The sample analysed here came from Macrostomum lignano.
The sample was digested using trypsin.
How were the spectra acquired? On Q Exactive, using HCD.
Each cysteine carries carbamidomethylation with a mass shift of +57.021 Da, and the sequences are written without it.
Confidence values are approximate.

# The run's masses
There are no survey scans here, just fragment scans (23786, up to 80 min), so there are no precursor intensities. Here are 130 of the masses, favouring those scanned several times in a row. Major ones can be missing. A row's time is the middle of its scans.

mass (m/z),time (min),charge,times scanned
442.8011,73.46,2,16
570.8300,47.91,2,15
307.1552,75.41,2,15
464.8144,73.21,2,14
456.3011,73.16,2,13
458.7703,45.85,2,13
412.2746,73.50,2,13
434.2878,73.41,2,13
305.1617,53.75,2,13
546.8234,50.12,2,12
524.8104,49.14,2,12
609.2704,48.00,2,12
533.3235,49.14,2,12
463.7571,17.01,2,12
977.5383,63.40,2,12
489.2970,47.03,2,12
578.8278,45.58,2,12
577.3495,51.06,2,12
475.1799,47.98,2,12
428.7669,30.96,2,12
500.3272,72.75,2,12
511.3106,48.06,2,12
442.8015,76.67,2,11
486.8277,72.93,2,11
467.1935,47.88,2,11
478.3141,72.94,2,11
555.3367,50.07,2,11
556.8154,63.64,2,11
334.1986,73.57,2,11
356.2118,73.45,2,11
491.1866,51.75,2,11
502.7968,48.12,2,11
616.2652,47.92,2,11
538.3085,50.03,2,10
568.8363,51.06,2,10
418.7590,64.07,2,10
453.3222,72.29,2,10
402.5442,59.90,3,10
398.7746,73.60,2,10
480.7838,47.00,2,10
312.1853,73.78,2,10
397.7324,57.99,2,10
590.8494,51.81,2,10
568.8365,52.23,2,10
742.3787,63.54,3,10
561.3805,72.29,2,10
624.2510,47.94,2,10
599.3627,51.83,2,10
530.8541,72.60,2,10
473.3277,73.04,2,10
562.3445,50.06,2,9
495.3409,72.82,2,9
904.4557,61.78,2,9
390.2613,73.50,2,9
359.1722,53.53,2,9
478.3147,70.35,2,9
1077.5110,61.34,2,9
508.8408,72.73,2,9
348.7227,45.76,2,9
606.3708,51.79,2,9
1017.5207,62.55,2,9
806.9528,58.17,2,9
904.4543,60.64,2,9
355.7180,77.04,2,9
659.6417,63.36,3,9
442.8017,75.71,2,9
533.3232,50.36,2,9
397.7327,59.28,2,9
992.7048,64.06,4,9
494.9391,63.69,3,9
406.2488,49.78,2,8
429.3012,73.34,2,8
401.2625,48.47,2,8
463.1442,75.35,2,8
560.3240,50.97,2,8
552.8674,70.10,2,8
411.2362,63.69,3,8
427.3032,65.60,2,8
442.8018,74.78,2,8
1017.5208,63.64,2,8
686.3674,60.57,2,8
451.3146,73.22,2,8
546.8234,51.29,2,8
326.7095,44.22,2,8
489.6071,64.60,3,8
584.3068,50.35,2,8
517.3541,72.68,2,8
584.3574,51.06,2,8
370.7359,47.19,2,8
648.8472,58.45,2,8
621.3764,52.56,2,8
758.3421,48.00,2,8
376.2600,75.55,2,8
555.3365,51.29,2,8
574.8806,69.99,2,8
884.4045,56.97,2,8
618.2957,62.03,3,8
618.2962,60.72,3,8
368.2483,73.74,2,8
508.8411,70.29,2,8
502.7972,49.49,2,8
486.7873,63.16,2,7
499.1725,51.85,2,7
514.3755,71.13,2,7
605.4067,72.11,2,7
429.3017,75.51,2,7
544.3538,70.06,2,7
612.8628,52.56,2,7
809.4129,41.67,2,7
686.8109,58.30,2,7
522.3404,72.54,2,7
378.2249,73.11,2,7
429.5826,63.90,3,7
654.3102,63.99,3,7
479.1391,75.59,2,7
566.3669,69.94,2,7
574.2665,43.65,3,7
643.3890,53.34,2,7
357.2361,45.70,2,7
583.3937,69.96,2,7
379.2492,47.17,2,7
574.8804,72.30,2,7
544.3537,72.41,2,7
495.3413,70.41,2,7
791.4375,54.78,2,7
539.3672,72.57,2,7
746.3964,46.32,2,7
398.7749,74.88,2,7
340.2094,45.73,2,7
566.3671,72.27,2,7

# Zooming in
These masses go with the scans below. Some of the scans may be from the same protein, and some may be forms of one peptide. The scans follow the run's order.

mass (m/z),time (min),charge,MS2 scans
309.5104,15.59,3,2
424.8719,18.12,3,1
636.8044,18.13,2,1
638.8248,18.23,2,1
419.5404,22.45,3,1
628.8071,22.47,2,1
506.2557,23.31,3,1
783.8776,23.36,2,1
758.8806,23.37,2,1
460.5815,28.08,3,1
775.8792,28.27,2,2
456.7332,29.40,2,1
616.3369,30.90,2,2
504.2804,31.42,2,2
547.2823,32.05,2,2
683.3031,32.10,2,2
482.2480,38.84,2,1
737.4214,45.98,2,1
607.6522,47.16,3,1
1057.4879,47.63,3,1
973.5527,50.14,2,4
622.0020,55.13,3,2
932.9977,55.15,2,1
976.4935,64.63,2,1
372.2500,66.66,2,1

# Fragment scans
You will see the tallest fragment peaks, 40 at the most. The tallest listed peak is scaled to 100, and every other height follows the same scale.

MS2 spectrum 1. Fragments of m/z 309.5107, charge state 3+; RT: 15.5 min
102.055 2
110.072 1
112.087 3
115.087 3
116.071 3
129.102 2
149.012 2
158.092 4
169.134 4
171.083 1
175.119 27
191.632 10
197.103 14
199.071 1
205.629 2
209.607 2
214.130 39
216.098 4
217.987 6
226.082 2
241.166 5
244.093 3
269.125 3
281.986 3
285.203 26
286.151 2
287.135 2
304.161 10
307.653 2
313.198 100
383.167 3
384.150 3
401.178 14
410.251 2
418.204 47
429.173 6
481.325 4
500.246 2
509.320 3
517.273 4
Leading candidate: GRVPVNER [confident, 99%]
Assigned peaks: 102.055 -> immonium E, 112.087 -> immonium R-NH3, 158.092 -> y1-NH3, 175.119 -> y1, 197.103 -> b2-NH3, 205.629 -> b4²⁺, 209.607 -> y3²⁺, 214.130 -> b2, 216.098 -> internal NE-CO, 226.082 -> internal NE-H2O, 244.093 -> internal NE, 285.203 -> a3, 286.151 -> y2-H2O, 287.135 -> y2-NH3, 304.161 -> y2, 313.198 -> b3, 401.178 -> y3-NH3, 410.251 -> b4, 418.204 -> y3, 481.325 -> a5, 500.246 -> y4-NH3, 509.320 -> b5, 517.273 -> y4

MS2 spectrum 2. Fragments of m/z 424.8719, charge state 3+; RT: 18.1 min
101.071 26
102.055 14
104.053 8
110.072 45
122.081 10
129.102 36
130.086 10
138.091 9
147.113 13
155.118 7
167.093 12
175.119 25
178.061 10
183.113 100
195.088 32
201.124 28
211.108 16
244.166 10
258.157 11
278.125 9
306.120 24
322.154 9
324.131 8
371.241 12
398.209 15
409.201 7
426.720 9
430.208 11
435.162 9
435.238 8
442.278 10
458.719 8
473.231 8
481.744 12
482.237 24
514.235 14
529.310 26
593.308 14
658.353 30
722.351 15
Leading candidate: EVQGHESALM(ox)R [confident, 99%]
Assigned peaks: 101.071 -> immonium Q, 102.055 -> a1, 104.053 -> immonium M, 110.072 -> immonium H, 175.119 -> y1, 201.124 -> a2, 211.108 -> b2-H2O, 258.157 -> y2-CH4SO, 306.120 -> internal GHE-H2O, 322.154 -> y2, 324.131 -> internal GHE, 371.241 -> y3-CH4SO, 398.209 -> y7-CH4SO²⁺, 426.720 -> y8-CH4SO²⁺, 430.208 -> y7²⁺, 435.238 -> y3, 442.278 -> y4-CH4SO, 458.719 -> y8²⁺, 514.235 -> y9-NH3²⁺, 529.310 -> y5-CH4SO, 593.308 -> y5, 658.353 -> y6-CH4SO, 722.351 -> y6

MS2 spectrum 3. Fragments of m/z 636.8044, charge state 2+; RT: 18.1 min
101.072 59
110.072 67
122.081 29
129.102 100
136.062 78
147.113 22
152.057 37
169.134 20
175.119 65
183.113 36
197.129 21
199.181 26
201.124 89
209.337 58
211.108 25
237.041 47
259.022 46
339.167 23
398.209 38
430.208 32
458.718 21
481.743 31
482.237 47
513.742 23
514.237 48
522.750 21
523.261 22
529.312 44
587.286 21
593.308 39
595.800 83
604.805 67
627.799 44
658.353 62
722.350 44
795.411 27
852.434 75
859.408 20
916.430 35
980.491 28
Same neutral mass as scan 2, in a different charge state and at about the same time. Recurring here: that scan's y1, y5, y6, y7²⁺ and y8²⁺.
Leading candidate: EVQGHESALM(ox)R [confident, 99%]
Assigned peaks: 101.072 -> immonium Q, 110.072 -> immonium H, 175.119 -> y1, 201.124 -> a2, 211.108 -> b2-H2O, 339.167 -> b3-H2O, 398.209 -> y7-CH4SO²⁺, 430.208 -> y7²⁺, 458.718 -> y8²⁺, 513.742 -> y9-H2O²⁺, 514.237 -> y9-NH3²⁺, 522.750 -> y9²⁺, 529.312 -> y5-CH4SO, 593.308 -> y5, 604.805 -> precursor-CH4SO²⁺, 627.799 -> precursor-H2O²⁺, 658.353 -> y6-CH4SO, 722.350 -> y6, 795.411 -> y7-CH4SO, 852.434 -> y8-CH4SO, 859.408 -> y7, 916.430 -> y8, 980.491 -> y9-CH4SO

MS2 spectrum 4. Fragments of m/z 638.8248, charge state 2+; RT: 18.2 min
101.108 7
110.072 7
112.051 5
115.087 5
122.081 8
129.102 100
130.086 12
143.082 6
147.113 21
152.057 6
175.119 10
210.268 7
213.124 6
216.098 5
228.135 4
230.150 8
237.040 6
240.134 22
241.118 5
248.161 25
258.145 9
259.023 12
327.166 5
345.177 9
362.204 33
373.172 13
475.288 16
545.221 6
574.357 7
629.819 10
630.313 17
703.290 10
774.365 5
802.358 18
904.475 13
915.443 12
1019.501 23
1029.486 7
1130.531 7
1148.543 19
Leading candidate: KEDGGSEVINTK [confident, 99%]
Assigned peaks: 101.108 -> a1, 129.102 -> y1-H2O, 130.086 -> y1-NH3, 147.113 -> y1, 216.098 -> internal NT, 228.135 -> internal IN, 230.150 -> a2, 240.134 -> b2-H2O, 241.118 -> b2-NH3, 248.161 -> y2, 258.145 -> b2, 345.177 -> a3, 362.204 -> y3, 373.172 -> b3, 475.288 -> y4, 574.357 -> y5, 629.819 -> precursor-H2O²⁺, 630.313 -> precursor-NH3²⁺, 703.290 -> b7, 774.365 -> a8, 802.358 -> b8, 904.475 -> y9, 915.443 -> b9, 1019.501 -> y10, 1029.486 -> b10, 1130.531 -> b11, 1148.543 -> y11

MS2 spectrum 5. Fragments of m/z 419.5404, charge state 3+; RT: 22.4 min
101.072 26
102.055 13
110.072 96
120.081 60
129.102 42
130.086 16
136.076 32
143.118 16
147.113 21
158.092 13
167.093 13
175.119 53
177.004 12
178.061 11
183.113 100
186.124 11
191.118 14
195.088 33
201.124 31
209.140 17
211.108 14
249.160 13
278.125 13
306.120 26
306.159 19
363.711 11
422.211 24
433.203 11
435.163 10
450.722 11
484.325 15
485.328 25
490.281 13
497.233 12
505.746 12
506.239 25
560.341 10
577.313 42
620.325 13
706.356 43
Compared with scan 2, this peptide measures about 15.99 Da lighter. Shared peaks include scan 2's y1. Shifted by that mass, divided by the ion's charge: scan 2's y2 to 306.159, y5 to 577.313, y6 to 706.356, y7²⁺ to 422.211, y8²⁺ to 450.722.
Leading candidate: EVQGHESALMR [confident, 99%]
Assigned peaks: 101.072 -> immonium Q, 102.055 -> a1, 110.072 -> immonium H, 158.092 -> y1-NH3, 167.093 -> internal GH-CO, 175.119 -> y1, 195.088 -> internal GH, 201.124 -> a2, 211.108 -> b2-H2O, 306.159 -> y2, 422.211 -> y7²⁺, 450.722 -> y8²⁺, 490.281 -> y4, 505.746 -> y9-H2O²⁺, 506.239 -> y9-NH3²⁺, 577.313 -> y5, 706.356 -> y6

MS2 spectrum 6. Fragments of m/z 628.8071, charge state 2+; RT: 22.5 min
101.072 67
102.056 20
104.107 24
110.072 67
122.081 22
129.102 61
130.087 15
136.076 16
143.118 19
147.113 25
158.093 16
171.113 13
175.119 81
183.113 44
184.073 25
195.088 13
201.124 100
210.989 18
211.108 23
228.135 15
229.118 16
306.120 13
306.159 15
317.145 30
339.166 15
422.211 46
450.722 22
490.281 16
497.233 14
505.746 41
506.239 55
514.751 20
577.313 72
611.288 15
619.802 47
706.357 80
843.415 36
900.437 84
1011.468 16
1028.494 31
Same neutral mass as scan 5, in a different charge state and at about the same time. Recurring here: scan 5's y1, y2, y4, y5, y6, y7²⁺ and y8²⁺.
Leading candidate: EVQGHESALMR [confident, 99%]
Assigned peaks: 101.072 -> immonium Q, 102.056 -> a1, 110.072 -> immonium H, 158.093 -> y1-NH3, 175.119 -> y1, 195.088 -> internal GH, 201.124 -> a2, 211.108 -> b2-H2O, 228.135 -> internal VQ, 229.118 -> b2, 306.159 -> y2, 339.166 -> b3-H2O, 422.211 -> y7²⁺, 450.722 -> y8²⁺, 490.281 -> y4, 505.746 -> y9-H2O²⁺, 506.239 -> y9-NH3²⁺, 514.751 -> y9²⁺, 577.313 -> y5, 619.802 -> precursor-H2O²⁺, 706.357 -> y6, 843.415 -> y7, 900.437 -> y8, 1011.468 -> y9-NH3, 1028.494 -> y9

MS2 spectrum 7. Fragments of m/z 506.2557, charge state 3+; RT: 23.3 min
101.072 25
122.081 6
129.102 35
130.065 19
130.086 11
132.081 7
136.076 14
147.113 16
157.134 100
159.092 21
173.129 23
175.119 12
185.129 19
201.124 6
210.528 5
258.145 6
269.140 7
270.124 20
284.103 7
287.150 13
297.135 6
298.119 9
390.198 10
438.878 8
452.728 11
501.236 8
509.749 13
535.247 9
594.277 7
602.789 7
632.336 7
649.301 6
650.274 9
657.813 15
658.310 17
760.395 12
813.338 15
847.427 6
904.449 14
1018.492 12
Leading candidate: AIQWNGSGANKNEK [confident, 99%]
Assigned peaks: 101.072 -> immonium Q, 129.102 -> y1-H2O, 130.086 -> y1-NH3, 147.113 -> y1, 157.134 -> a2, 159.092 -> immonium W, 185.129 -> b2, 258.145 -> y2-H2O, 390.198 -> y3, 452.728 -> y9²⁺, 501.236 -> y10-NH3²⁺, 509.749 -> y10²⁺, 594.277 -> y11-NH3²⁺, 602.789 -> y11²⁺, 632.336 -> y5, 657.813 -> y12-H2O²⁺, 658.310 -> y12-NH3²⁺, 760.395 -> y7, 847.427 -> y8, 904.449 -> y9, 1018.492 -> y10

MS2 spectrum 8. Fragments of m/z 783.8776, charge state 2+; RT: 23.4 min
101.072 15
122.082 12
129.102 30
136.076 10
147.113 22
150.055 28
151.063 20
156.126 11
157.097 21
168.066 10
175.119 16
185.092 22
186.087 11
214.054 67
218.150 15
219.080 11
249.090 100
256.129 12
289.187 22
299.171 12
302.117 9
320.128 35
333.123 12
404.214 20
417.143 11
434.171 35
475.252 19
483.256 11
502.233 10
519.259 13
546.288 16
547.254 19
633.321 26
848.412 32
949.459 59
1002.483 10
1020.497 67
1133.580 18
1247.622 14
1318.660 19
Leading candidate: TM(ox)ANLATSQSAADAAK [confident, 99%]
Assigned peaks: 101.072 -> immonium Q, 129.102 -> y1-H2O, 147.113 -> y1, 185.092 -> b2-CH4SO, 186.087 -> internal AN, 218.150 -> y2, 219.080 -> internal M(ox)A, 249.090 -> b2, 256.129 -> b3-CH4SO, 289.187 -> y3, 299.171 -> internal ANL, 302.117 -> b3-H2O, 320.128 -> b3, 333.123 -> internal M(ox)AN, 404.214 -> y4, 417.143 -> b4-NH3, 434.171 -> b4, 475.252 -> y5, 483.256 -> b5-CH4SO, 519.259 -> a5, 546.288 -> y6, 547.254 -> b5, 633.321 -> y7, 848.412 -> y9, 949.459 -> y10, 1002.483 -> y11-H2O, 1020.497 -> y11, 1133.580 -> y12, 1247.622 -> y13, 1318.660 -> y14

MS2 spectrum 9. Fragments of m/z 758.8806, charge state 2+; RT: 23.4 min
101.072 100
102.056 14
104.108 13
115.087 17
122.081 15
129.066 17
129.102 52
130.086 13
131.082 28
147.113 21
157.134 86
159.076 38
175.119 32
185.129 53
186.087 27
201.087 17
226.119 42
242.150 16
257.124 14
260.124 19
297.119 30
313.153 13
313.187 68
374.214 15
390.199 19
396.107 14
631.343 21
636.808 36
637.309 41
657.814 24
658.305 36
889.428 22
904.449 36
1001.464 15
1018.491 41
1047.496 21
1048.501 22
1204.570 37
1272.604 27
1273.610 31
Same neutral mass as scan 7, at another charge and at about the same time. The peaks in common include that scan's b2, y1, y3, y9 and y10.
Leading candidate: AIQWNGSGANKNEK [fairly confident, 90%]
Assigned peaks: 101.072 -> immonium Q, 102.056 -> immonium E, 129.102 -> y1-H2O, 130.086 -> y1-NH3, 147.113 -> y1, 157.134 -> a2, 185.129 -> b2, 313.187 -> b3, 390.199 -> y3, 657.814 -> y12-H2O²⁺, 658.305 -> y12-NH3²⁺, 904.449 -> y9, 1001.464 -> y10-NH3, 1018.491 -> y10, 1204.570 -> y11

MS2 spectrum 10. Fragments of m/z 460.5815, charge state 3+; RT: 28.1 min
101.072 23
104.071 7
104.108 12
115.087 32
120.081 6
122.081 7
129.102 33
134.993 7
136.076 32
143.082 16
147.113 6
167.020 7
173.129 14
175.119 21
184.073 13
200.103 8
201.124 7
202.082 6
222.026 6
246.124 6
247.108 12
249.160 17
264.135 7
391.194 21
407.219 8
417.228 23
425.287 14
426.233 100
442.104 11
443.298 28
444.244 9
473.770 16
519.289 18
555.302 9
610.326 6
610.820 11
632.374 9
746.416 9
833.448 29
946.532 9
Leading candidate: AAQYLSNLKSER [confident, 99%]
Assigned peaks: 101.072 -> immonium Q, 115.087 -> a2, 136.076 -> immonium Y, 143.082 -> b2, 173.129 -> internal LS-CO, 175.119 -> y1, 184.073 -> internal SN-H2O, 200.103 -> internal AQ, 201.124 -> internal LS, 202.082 -> internal SN, 391.194 -> y3, 417.228 -> y7²⁺, 473.770 -> y8²⁺, 519.289 -> y4, 555.302 -> y9²⁺, 610.326 -> y10-H2O²⁺, 610.820 -> y10-NH3²⁺, 632.374 -> y5, 746.416 -> y6, 833.448 -> y7, 946.532 -> y8

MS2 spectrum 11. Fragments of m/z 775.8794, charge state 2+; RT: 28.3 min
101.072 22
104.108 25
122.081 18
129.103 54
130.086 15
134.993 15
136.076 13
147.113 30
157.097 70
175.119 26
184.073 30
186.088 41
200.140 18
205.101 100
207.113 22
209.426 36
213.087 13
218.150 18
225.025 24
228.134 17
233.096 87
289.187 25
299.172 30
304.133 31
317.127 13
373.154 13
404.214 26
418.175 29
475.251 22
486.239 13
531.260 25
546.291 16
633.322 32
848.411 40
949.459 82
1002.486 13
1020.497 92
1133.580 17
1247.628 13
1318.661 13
Relative to scan 8, the neutral mass is about 16.00 Da lighter. The peaks in common include that scan's y6, y7, y9, y10, y11, y12, y13 and y14. Moved by the same mass: scan 8's b2 to 233.096, b3 to 304.133, b4 to 418.175, b5 to 531.260.
Leading candidate: TMANLATSQSAADAAK [confident, 99%]
Assigned peaks: 101.072 -> immonium Q, 129.103 -> y1-H2O, 130.086 -> y1-NH3, 147.113 -> y1, 186.088 -> internal AN, 200.140 -> y2-H2O, 205.101 -> a2, 218.150 -> y2, 228.134 -> internal NL, 233.096 -> b2, 289.187 -> y3, 299.172 -> internal ANL, 304.133 -> b3, 317.127 -> internal MAN, 404.214 -> y4, 418.175 -> b4, 475.251 -> y5, 531.260 -> b5, 546.291 -> y6, 633.322 -> y7, 848.411 -> y9, 949.459 -> y10, 1002.486 -> y11-H2O, 1020.497 -> y11, 1133.580 -> y12, 1247.628 -> y13, 1318.661 -> y14

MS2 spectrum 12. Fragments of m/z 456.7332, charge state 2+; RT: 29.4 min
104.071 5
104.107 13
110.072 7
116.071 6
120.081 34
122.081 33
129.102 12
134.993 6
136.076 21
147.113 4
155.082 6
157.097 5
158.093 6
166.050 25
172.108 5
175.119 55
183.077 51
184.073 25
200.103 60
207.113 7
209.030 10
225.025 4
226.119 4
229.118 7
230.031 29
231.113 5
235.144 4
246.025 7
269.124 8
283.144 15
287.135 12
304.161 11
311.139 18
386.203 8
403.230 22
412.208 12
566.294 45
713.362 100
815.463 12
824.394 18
Leading candidate: AQFYVER [confident, 99%]
Assigned peaks: 120.081 -> immonium F, 136.076 -> immonium Y, 158.093 -> y1-NH3, 172.108 -> a2, 175.119 -> y1, 183.077 -> b2-NH3, 200.103 -> b2, 229.118 -> internal VE, 283.144 -> internal FY-CO, 287.135 -> y2-NH3, 304.161 -> y2, 311.139 -> internal FY, 386.203 -> y3-NH3, 403.230 -> y3, 412.208 -> y6-H2O²⁺, 566.294 -> y4, 713.362 -> y5, 824.394 -> y6-NH3

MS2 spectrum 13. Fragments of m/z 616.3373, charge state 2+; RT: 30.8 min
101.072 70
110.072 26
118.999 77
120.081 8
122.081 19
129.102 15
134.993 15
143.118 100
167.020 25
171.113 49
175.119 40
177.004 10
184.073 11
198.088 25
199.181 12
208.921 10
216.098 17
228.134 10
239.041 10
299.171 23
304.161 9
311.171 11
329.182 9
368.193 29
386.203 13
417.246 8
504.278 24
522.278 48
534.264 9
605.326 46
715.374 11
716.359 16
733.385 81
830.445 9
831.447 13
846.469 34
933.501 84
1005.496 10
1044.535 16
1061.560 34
Leading candidate: AVQSIQTSLER [confident, 99%]
Assigned peaks: 101.072 -> immonium Q, 143.118 -> a2, 171.113 -> b2, 175.119 -> y1, 198.088 -> internal QS-H2O, 216.098 -> internal QS, 228.134 -> internal VQ, 299.171 -> b3, 304.161 -> y2, 311.171 -> internal QSI-H2O, 329.182 -> internal QSI, 368.193 -> b4-H2O, 386.203 -> b4, 417.246 -> y3, 504.278 -> y4, 522.278 -> y9-H2O²⁺, 605.326 -> y5, 715.374 -> y6-H2O, 716.359 -> y6-NH3, 733.385 -> y6, 846.469 -> y7, 933.501 -> y8, 1044.535 -> y9-NH3, 1061.560 -> y9

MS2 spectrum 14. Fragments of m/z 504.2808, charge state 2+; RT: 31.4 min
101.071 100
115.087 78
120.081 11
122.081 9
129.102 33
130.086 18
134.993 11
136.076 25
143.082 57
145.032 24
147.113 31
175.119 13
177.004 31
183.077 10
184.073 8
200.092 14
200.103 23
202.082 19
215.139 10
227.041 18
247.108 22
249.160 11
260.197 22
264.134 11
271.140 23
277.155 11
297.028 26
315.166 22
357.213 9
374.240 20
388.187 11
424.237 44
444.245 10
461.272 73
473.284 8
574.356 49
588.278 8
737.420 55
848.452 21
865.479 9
Relative to scan 10, this peptide measures about 372.18 Da lighter. Recurring here: scan 10's b2. Shifted by that mass: scan 10's y4 to 147.113 (y1 here), y5 to 260.197 (y2 here), y6 to 374.240 (y3 here), y7 to 461.272 (y4 here), y8 to 574.356 (y5 here).
Leading candidate: AAQYLSNLK [confident, 99%]
Assigned peaks: 101.071 -> immonium Q, 115.087 -> a2, 129.102 -> y1-H2O, 130.086 -> y1-NH3, 136.076 -> immonium Y, 143.082 -> b2, 147.113 -> y1, 184.073 -> internal SN-H2O, 200.103 -> internal AQ, 202.082 -> internal SN, 249.160 -> internal YL-CO, 260.197 -> y2, 271.140 -> b3, 277.155 -> internal YL, 315.166 -> internal LSN, 357.213 -> y3-NH3, 374.240 -> y3, 424.237 -> y7-H2O²⁺, 444.245 -> y4-NH3, 461.272 -> y4, 574.356 -> y5, 737.420 -> y6, 848.452 -> y7-NH3, 865.479 -> y7

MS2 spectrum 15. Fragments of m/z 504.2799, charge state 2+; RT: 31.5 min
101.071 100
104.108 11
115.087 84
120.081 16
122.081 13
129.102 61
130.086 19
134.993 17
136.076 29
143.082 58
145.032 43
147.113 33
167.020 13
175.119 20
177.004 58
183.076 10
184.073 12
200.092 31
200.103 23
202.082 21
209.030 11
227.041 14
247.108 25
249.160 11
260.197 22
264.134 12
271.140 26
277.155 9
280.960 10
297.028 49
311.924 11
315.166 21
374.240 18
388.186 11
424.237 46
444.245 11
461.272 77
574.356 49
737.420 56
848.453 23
Same precursor as scan 14 and at about the same time. Shared peaks include that scan's b2, b3, y1, y2, y3, y4, y5 and y6.
Leading candidate: AAQYLSNLK [confident, 99%]
Assigned peaks: 101.071 -> immonium Q, 115.087 -> a2, 129.102 -> y1-H2O, 130.086 -> y1-NH3, 136.076 -> immonium Y, 143.082 -> b2, 147.113 -> y1, 184.073 -> internal SN-H2O, 200.103 -> internal AQ, 202.082 -> internal SN, 249.160 -> internal YL-CO, 260.197 -> y2, 271.140 -> b3, 277.155 -> internal YL, 315.166 -> internal LSN, 374.240 -> y3, 424.237 -> y7-H2O²⁺, 444.245 -> y4-NH3, 461.272 -> y4, 574.356 -> y5, 737.420 -> y6, 848.453 -> y7-NH3

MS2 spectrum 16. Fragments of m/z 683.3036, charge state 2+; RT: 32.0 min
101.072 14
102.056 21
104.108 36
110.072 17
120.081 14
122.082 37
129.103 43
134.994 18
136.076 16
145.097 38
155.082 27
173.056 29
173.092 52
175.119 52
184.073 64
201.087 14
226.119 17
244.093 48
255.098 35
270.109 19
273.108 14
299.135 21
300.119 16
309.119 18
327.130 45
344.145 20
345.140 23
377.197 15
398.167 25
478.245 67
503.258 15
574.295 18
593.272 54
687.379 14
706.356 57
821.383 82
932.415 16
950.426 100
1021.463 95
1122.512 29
Leading candidate: GDATAEDIDTAMR [confident, 99%]
Assigned peaks: 102.056 -> immonium E, 145.097 -> internal AT-CO, 155.082 -> internal AT-H2O, 173.056 -> b2, 173.092 -> internal AT, 175.119 -> y1, 201.087 -> internal AE, 244.093 -> b3, 327.130 -> b4-H2O, 344.145 -> internal DID, 345.140 -> b4, 377.197 -> y3, 398.167 -> b5-H2O, 478.245 -> y4, 593.272 -> y5, 706.356 -> y6, 821.383 -> y7, 932.415 -> y8-H2O, 950.426 -> y8, 1021.463 -> y9, 1122.512 -> y10

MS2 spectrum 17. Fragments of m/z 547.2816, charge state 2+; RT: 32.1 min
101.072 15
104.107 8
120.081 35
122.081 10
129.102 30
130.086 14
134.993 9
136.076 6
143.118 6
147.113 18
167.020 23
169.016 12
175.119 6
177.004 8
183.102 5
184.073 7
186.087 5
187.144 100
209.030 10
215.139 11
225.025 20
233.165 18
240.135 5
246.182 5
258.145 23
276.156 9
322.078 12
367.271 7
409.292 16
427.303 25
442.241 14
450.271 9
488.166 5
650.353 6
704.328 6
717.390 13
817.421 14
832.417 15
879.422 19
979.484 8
Leading candidate: TINDAEGFVK [confident, 99%]
Assigned peaks: 120.081 -> immonium F, 129.102 -> y1-H2O, 130.086 -> y1-NH3, 147.113 -> y1, 187.144 -> a2, 215.139 -> b2, 246.182 -> y2, 450.271 -> y4, 650.353 -> y6, 879.422 -> y8

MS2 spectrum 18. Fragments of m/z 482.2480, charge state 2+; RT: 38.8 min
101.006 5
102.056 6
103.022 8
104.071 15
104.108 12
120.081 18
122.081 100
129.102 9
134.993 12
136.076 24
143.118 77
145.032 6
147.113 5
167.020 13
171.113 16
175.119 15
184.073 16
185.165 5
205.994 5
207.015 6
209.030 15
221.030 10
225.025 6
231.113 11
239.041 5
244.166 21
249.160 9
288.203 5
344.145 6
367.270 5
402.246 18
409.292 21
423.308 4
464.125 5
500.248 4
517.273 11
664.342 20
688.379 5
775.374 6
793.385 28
Leading candidate: GIEFDNLR [confident, 99%]
Assigned peaks: 102.056 -> immonium E, 120.081 -> immonium F, 143.118 -> a2, 171.113 -> b2, 175.119 -> y1, 288.203 -> y2, 402.246 -> y3, 500.248 -> y4-NH3, 517.273 -> y4, 664.342 -> y5, 775.374 -> y6-H2O, 793.385 -> y6

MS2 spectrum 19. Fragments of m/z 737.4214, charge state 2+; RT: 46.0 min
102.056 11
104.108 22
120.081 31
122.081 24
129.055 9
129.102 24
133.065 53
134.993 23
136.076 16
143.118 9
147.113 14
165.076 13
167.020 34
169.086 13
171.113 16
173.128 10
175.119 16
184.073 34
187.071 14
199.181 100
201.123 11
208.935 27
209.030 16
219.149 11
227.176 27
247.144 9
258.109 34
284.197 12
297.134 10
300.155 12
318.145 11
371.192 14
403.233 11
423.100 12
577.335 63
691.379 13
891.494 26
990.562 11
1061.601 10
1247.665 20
Leading candidate: LIGEAVSLNPGYLK [confident, 99%]
Assigned peaks: 102.056 -> immonium E, 129.102 -> y1-H2O, 136.076 -> immonium Y, 147.113 -> y1, 199.181 -> a2, 227.176 -> b2, 258.109 -> internal GEA, 284.197 -> b3, 300.155 -> internal IGE, 318.145 -> internal PGY, 371.192 -> internal IGEA, 577.335 -> y5, 691.379 -> y6, 891.494 -> y8, 990.562 -> y9, 1061.601 -> y10, 1247.665 -> y12

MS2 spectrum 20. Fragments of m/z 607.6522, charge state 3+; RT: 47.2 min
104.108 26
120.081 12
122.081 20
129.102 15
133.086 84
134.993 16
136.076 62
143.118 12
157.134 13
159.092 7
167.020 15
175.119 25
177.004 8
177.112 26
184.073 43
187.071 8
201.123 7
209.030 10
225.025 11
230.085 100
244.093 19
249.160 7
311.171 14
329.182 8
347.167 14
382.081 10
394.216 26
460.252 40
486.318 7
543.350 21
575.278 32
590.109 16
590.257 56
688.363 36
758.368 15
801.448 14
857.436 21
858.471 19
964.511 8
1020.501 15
Leading candidate: KALDNTDVYILDLGDR [confident, 99%]
Assigned peaks: 136.076 -> immonium Y, 175.119 -> y1, 347.167 -> y3, 460.252 -> y4, 575.278 -> y5, 688.363 -> y6, 758.368 -> b7, 801.448 -> y7, 857.436 -> b8, 964.511 -> y8, 1020.501 -> b9

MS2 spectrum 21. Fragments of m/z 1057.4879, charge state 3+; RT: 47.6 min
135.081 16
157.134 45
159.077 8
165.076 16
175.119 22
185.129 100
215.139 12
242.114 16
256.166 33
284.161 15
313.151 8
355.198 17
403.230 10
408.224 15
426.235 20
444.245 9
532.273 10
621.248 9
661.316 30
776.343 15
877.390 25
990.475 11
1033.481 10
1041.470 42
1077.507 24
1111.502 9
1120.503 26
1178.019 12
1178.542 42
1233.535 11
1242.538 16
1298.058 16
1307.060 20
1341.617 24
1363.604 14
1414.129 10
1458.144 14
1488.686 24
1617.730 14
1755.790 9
Leading candidate: LAASTLEEDGTPTEHEFYTSLTDEEVER with an M+1 precursor [confident, 99%]
Assigned peaks: 157.134 -> a2, 159.077 -> internal AS, 175.119 -> y1, 185.129 -> b2, 215.139 -> internal TL, 256.166 -> b3, 403.230 -> y3, 426.235 -> b5-H2O, 444.245 -> b5, 532.273 -> y4, 661.316 -> y5, 776.343 -> y6, 877.390 -> y7, 990.475 -> y8, 1041.470 -> y17²⁺, 1077.507 -> y9, 1111.502 -> y19-H2O²⁺, 1120.503 -> y19²⁺, 1178.019 -> y20²⁺, 1233.535 -> y21-H2O²⁺, 1242.538 -> y21²⁺, 1298.058 -> y22-H2O²⁺, 1307.060 -> y22²⁺, 1341.617 -> y11, 1363.604 -> y23²⁺, 1414.129 -> y24²⁺, 1488.686 -> y12, 1617.730 -> y13

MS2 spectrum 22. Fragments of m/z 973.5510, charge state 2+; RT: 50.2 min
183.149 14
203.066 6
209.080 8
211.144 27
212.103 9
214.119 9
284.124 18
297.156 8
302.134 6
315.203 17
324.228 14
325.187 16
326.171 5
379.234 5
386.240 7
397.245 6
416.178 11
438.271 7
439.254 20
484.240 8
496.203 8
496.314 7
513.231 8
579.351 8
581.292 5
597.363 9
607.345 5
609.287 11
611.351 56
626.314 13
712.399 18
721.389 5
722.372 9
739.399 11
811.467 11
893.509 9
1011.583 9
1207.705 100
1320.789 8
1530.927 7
Leading candidate: DSVNPLLPVTVVTPQAPAK [confident, 99%]
Assigned peaks: 183.149 -> internal PL-CO, 203.066 -> b2, 211.144 -> internal PL, 212.103 -> internal NP, 214.119 -> internal VN, 284.124 -> b3-H2O, 297.156 -> internal PQA, 302.134 -> b3, 315.203 -> y3, 324.228 -> internal PLL, 325.187 -> internal NPL, 386.240 -> y4, 397.245 -> internal PVTV, 416.178 -> b4, 438.271 -> internal NPLL, 496.203 -> b5-NH3, 496.314 -> internal PVTVV, 513.231 -> b5, 597.363 -> internal PVTVVT, 609.287 -> b6-NH3, 611.351 -> y6, 626.314 -> b6, 712.399 -> y7, 721.389 -> b7-H2O, 722.372 -> b7-NH3, 739.399 -> b7, 811.467 -> y8, 893.509 -> y9-NH3, 1011.583 -> y10, 1207.705 -> y12, 1320.789 -> y13, 1530.927 -> y15

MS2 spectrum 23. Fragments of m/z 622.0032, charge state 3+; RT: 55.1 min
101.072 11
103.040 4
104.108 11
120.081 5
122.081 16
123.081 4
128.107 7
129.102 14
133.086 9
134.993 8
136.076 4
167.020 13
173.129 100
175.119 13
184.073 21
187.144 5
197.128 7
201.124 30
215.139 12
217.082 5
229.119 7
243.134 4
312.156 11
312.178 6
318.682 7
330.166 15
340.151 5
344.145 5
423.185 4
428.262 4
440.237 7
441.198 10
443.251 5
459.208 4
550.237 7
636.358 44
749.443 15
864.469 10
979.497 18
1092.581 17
Leading candidate: TVELDTLLDDLPVQHR [fairly confident, 90%]
Assigned peaks: 101.072 -> immonium Q, 173.129 -> a2, 175.119 -> y1, 187.144 -> internal TL-CO, 197.128 -> internal PV, 201.124 -> b2, 215.139 -> internal TL, 217.082 -> internal DT, 229.119 -> internal VE, 243.134 -> internal EL, 312.156 -> b3-H2O, 312.178 -> y2, 318.682 -> y5²⁺, 330.166 -> b3, 344.145 -> internal LDD, 440.237 -> y3, 441.198 -> internal DDLP, 443.251 -> b4, 459.208 -> internal ELDT, 636.358 -> y5, 749.443 -> y6, 864.469 -> y7, 979.497 -> y8, 1092.581 -> y9

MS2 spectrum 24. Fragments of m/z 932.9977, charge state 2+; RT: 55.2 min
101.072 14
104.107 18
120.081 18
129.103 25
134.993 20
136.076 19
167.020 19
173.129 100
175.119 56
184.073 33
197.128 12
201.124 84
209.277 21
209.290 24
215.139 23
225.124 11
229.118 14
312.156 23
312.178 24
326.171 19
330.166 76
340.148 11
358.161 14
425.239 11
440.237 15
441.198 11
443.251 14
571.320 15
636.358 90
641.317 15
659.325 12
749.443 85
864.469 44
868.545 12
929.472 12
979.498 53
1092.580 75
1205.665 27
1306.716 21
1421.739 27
Leading candidate: TVELDTLLDDLPVQHR with an M+1 precursor [confident, 99%]
Assigned peaks: 101.072 -> immonium Q, 173.129 -> a2, 175.119 -> y1, 197.128 -> internal PV, 201.124 -> b2, 215.139 -> internal TL, 229.118 -> internal VE, 312.156 -> b3-H2O, 312.178 -> y2, 326.171 -> internal DLP, 330.166 -> b3, 340.148 -> internal ELD-H2O, 358.161 -> internal ELD, 425.239 -> b4-H2O, 440.237 -> y3, 441.198 -> internal DDLP, 443.251 -> b4, 636.358 -> y5, 641.317 -> b6-H2O, 659.325 -> b6, 749.443 -> y6, 864.469 -> y7, 979.498 -> y8, 1092.580 -> y9, 1205.665 -> y10, 1306.716 -> y11, 1421.739 -> y12

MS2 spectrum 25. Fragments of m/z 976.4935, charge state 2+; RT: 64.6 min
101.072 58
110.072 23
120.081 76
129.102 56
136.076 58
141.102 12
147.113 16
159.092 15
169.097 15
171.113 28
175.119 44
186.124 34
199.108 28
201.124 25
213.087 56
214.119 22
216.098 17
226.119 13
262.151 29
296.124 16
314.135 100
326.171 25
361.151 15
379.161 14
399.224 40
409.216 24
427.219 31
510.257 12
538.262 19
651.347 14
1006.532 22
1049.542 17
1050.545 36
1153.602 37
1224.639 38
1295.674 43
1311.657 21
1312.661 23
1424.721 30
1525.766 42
Leading candidate: TPDITEAAFNQLLEFSR [confident, 99%]
Assigned peaks: 101.072 -> immonium Q, 120.081 -> immonium F, 171.113 -> a2, 175.119 -> y1, 199.108 -> b2, 213.087 -> internal PD, 262.151 -> y2, 296.124 -> b3-H2O, 314.135 -> b3, 326.171 -> internal PDI, 399.224 -> a4, 409.216 -> y3, 427.219 -> b4, 510.257 -> b5-H2O, 538.262 -> y4, 651.347 -> y5, 1006.532 -> y8, 1153.602 -> y9, 1224.639 -> y10, 1295.674 -> y11, 1424.721 -> y12, 1525.766 -> y13

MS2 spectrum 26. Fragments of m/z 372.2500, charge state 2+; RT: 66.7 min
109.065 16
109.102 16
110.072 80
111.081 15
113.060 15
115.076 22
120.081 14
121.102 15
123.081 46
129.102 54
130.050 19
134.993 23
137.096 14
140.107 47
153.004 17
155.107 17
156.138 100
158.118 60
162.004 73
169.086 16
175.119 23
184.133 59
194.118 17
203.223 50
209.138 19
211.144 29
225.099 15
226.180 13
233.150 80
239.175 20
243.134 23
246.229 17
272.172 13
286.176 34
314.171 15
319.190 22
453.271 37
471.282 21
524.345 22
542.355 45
Leading candidate: no reliable match

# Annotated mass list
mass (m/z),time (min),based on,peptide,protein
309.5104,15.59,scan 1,GRVPVNER,Dihydrolipoyl dehydrogenase (A0A1I8J1H2)
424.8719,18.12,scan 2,EVQGHESALM(ox)R,Gelsolin (A0A1I8GIF7)
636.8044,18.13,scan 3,EVQGHESALM(ox)R,Gelsolin (A0A1I8GIF7)
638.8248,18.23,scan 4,KEDGGSEVINTK,Dihydrolipoyl dehydrogenase (A0A1I8J1H2)
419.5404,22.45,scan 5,EVQGHESALMR,Gelsolin (A0A1I8GIF7)
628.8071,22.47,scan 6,EVQGHESALMR,Gelsolin (A0A1I8GIF7)
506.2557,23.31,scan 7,AIQWNGSGANKNEK,Gelsolin (A0A1I8GIF7)
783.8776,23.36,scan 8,TM(ox)ANLATSQSAADAAK,3-hydroxyacyl-CoA dehydrogenase (A0A267GF02)
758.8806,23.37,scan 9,AIQWNGSGANKNEK,Gelsolin (A0A1I8GIF7)
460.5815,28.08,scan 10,AAQYLSNLKSER,Gelsolin (A0A1I8GIF7)
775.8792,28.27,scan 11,TMANLATSQSAADAAK,3-hydroxyacyl-CoA dehydrogenase (A0A267GF02)
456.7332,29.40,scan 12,AQFYVER,Prohibitin (A0A1I8IBA9)
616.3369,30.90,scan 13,AVQSIQTSLER,3-hydroxyacyl-CoA dehydrogenase (A0A267GF02)
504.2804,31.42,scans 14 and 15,AAQYLSNLK,Gelsolin (A0A1I8GIF7)
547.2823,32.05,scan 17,TINDAEGFVK,Dihydrolipoyl dehydrogenase (A0A1I8J1H2)
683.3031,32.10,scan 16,GDATAEDIDTAMR,3-hydroxyacyl-CoA dehydrogenase (A0A267GF02)
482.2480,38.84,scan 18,GIEFDNLR,Dihydrolipoyl dehydrogenase (A0A1I8J1H2)
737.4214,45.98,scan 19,LIGEAVSLNPGYLK,Prohibitin (A0A1I8IBA9)
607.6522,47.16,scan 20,KALDNTDVYILDLGDR,Gelsolin (A0A1I8GIF7)
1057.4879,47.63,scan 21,LAASTLEEDGTPTEHEFYTSLTDEEVER with an M+1 precursor,Gelsolin (A0A1I8GIF7)
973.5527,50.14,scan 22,DSVNPLLPVTVVTPQAPAK,Gelsolin (A0A1I8GIF7)
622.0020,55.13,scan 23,TVELDTLLDDLPVQHR,Gelsolin (A0A1I8GIF7)
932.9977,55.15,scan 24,TVELDTLLDDLPVQHR with an M+1 precursor,Gelsolin (A0A1I8GIF7)
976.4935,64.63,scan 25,TPDITEAAFNQLLEFSR,3-hydroxyacyl-CoA dehydrogenase (A0A267GF02)
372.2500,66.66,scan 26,not assigned,-

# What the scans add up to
- Scans 1, 4, 17 and 18: 4 peptides of Dihydrolipoyl dehydrogenase (A0A1I8J1H2). These scans cover residues 97-104, 153-164, 322-329 and 418-427 of its 497 residues.
- Scans 2, 3, 5, 6, 7, 9, 10, 14, 15, 20, 21, 22, 23 and 24: 8 peptides of Gelsolin (A0A1I8GIF7). These scans cover residues 110-136, 185-214, 217-228, 232-259 and 338-356 of its 365 residues.
- Scans 8, 11, 13, 16 and 25: 4 peptides of 3-hydroxyacyl-CoA dehydrogenase (BOX15_Mlig028036g2, A0A267GF02). These scans cover residues 62-72, 92-107, 183-199 and 234-246 of its 317 residues.
- Scans 12 and 19: 2 peptides of Prohibitin (A0A1I8IBA9). These scans cover residues 200-206 and 227-240 of its 311 residues.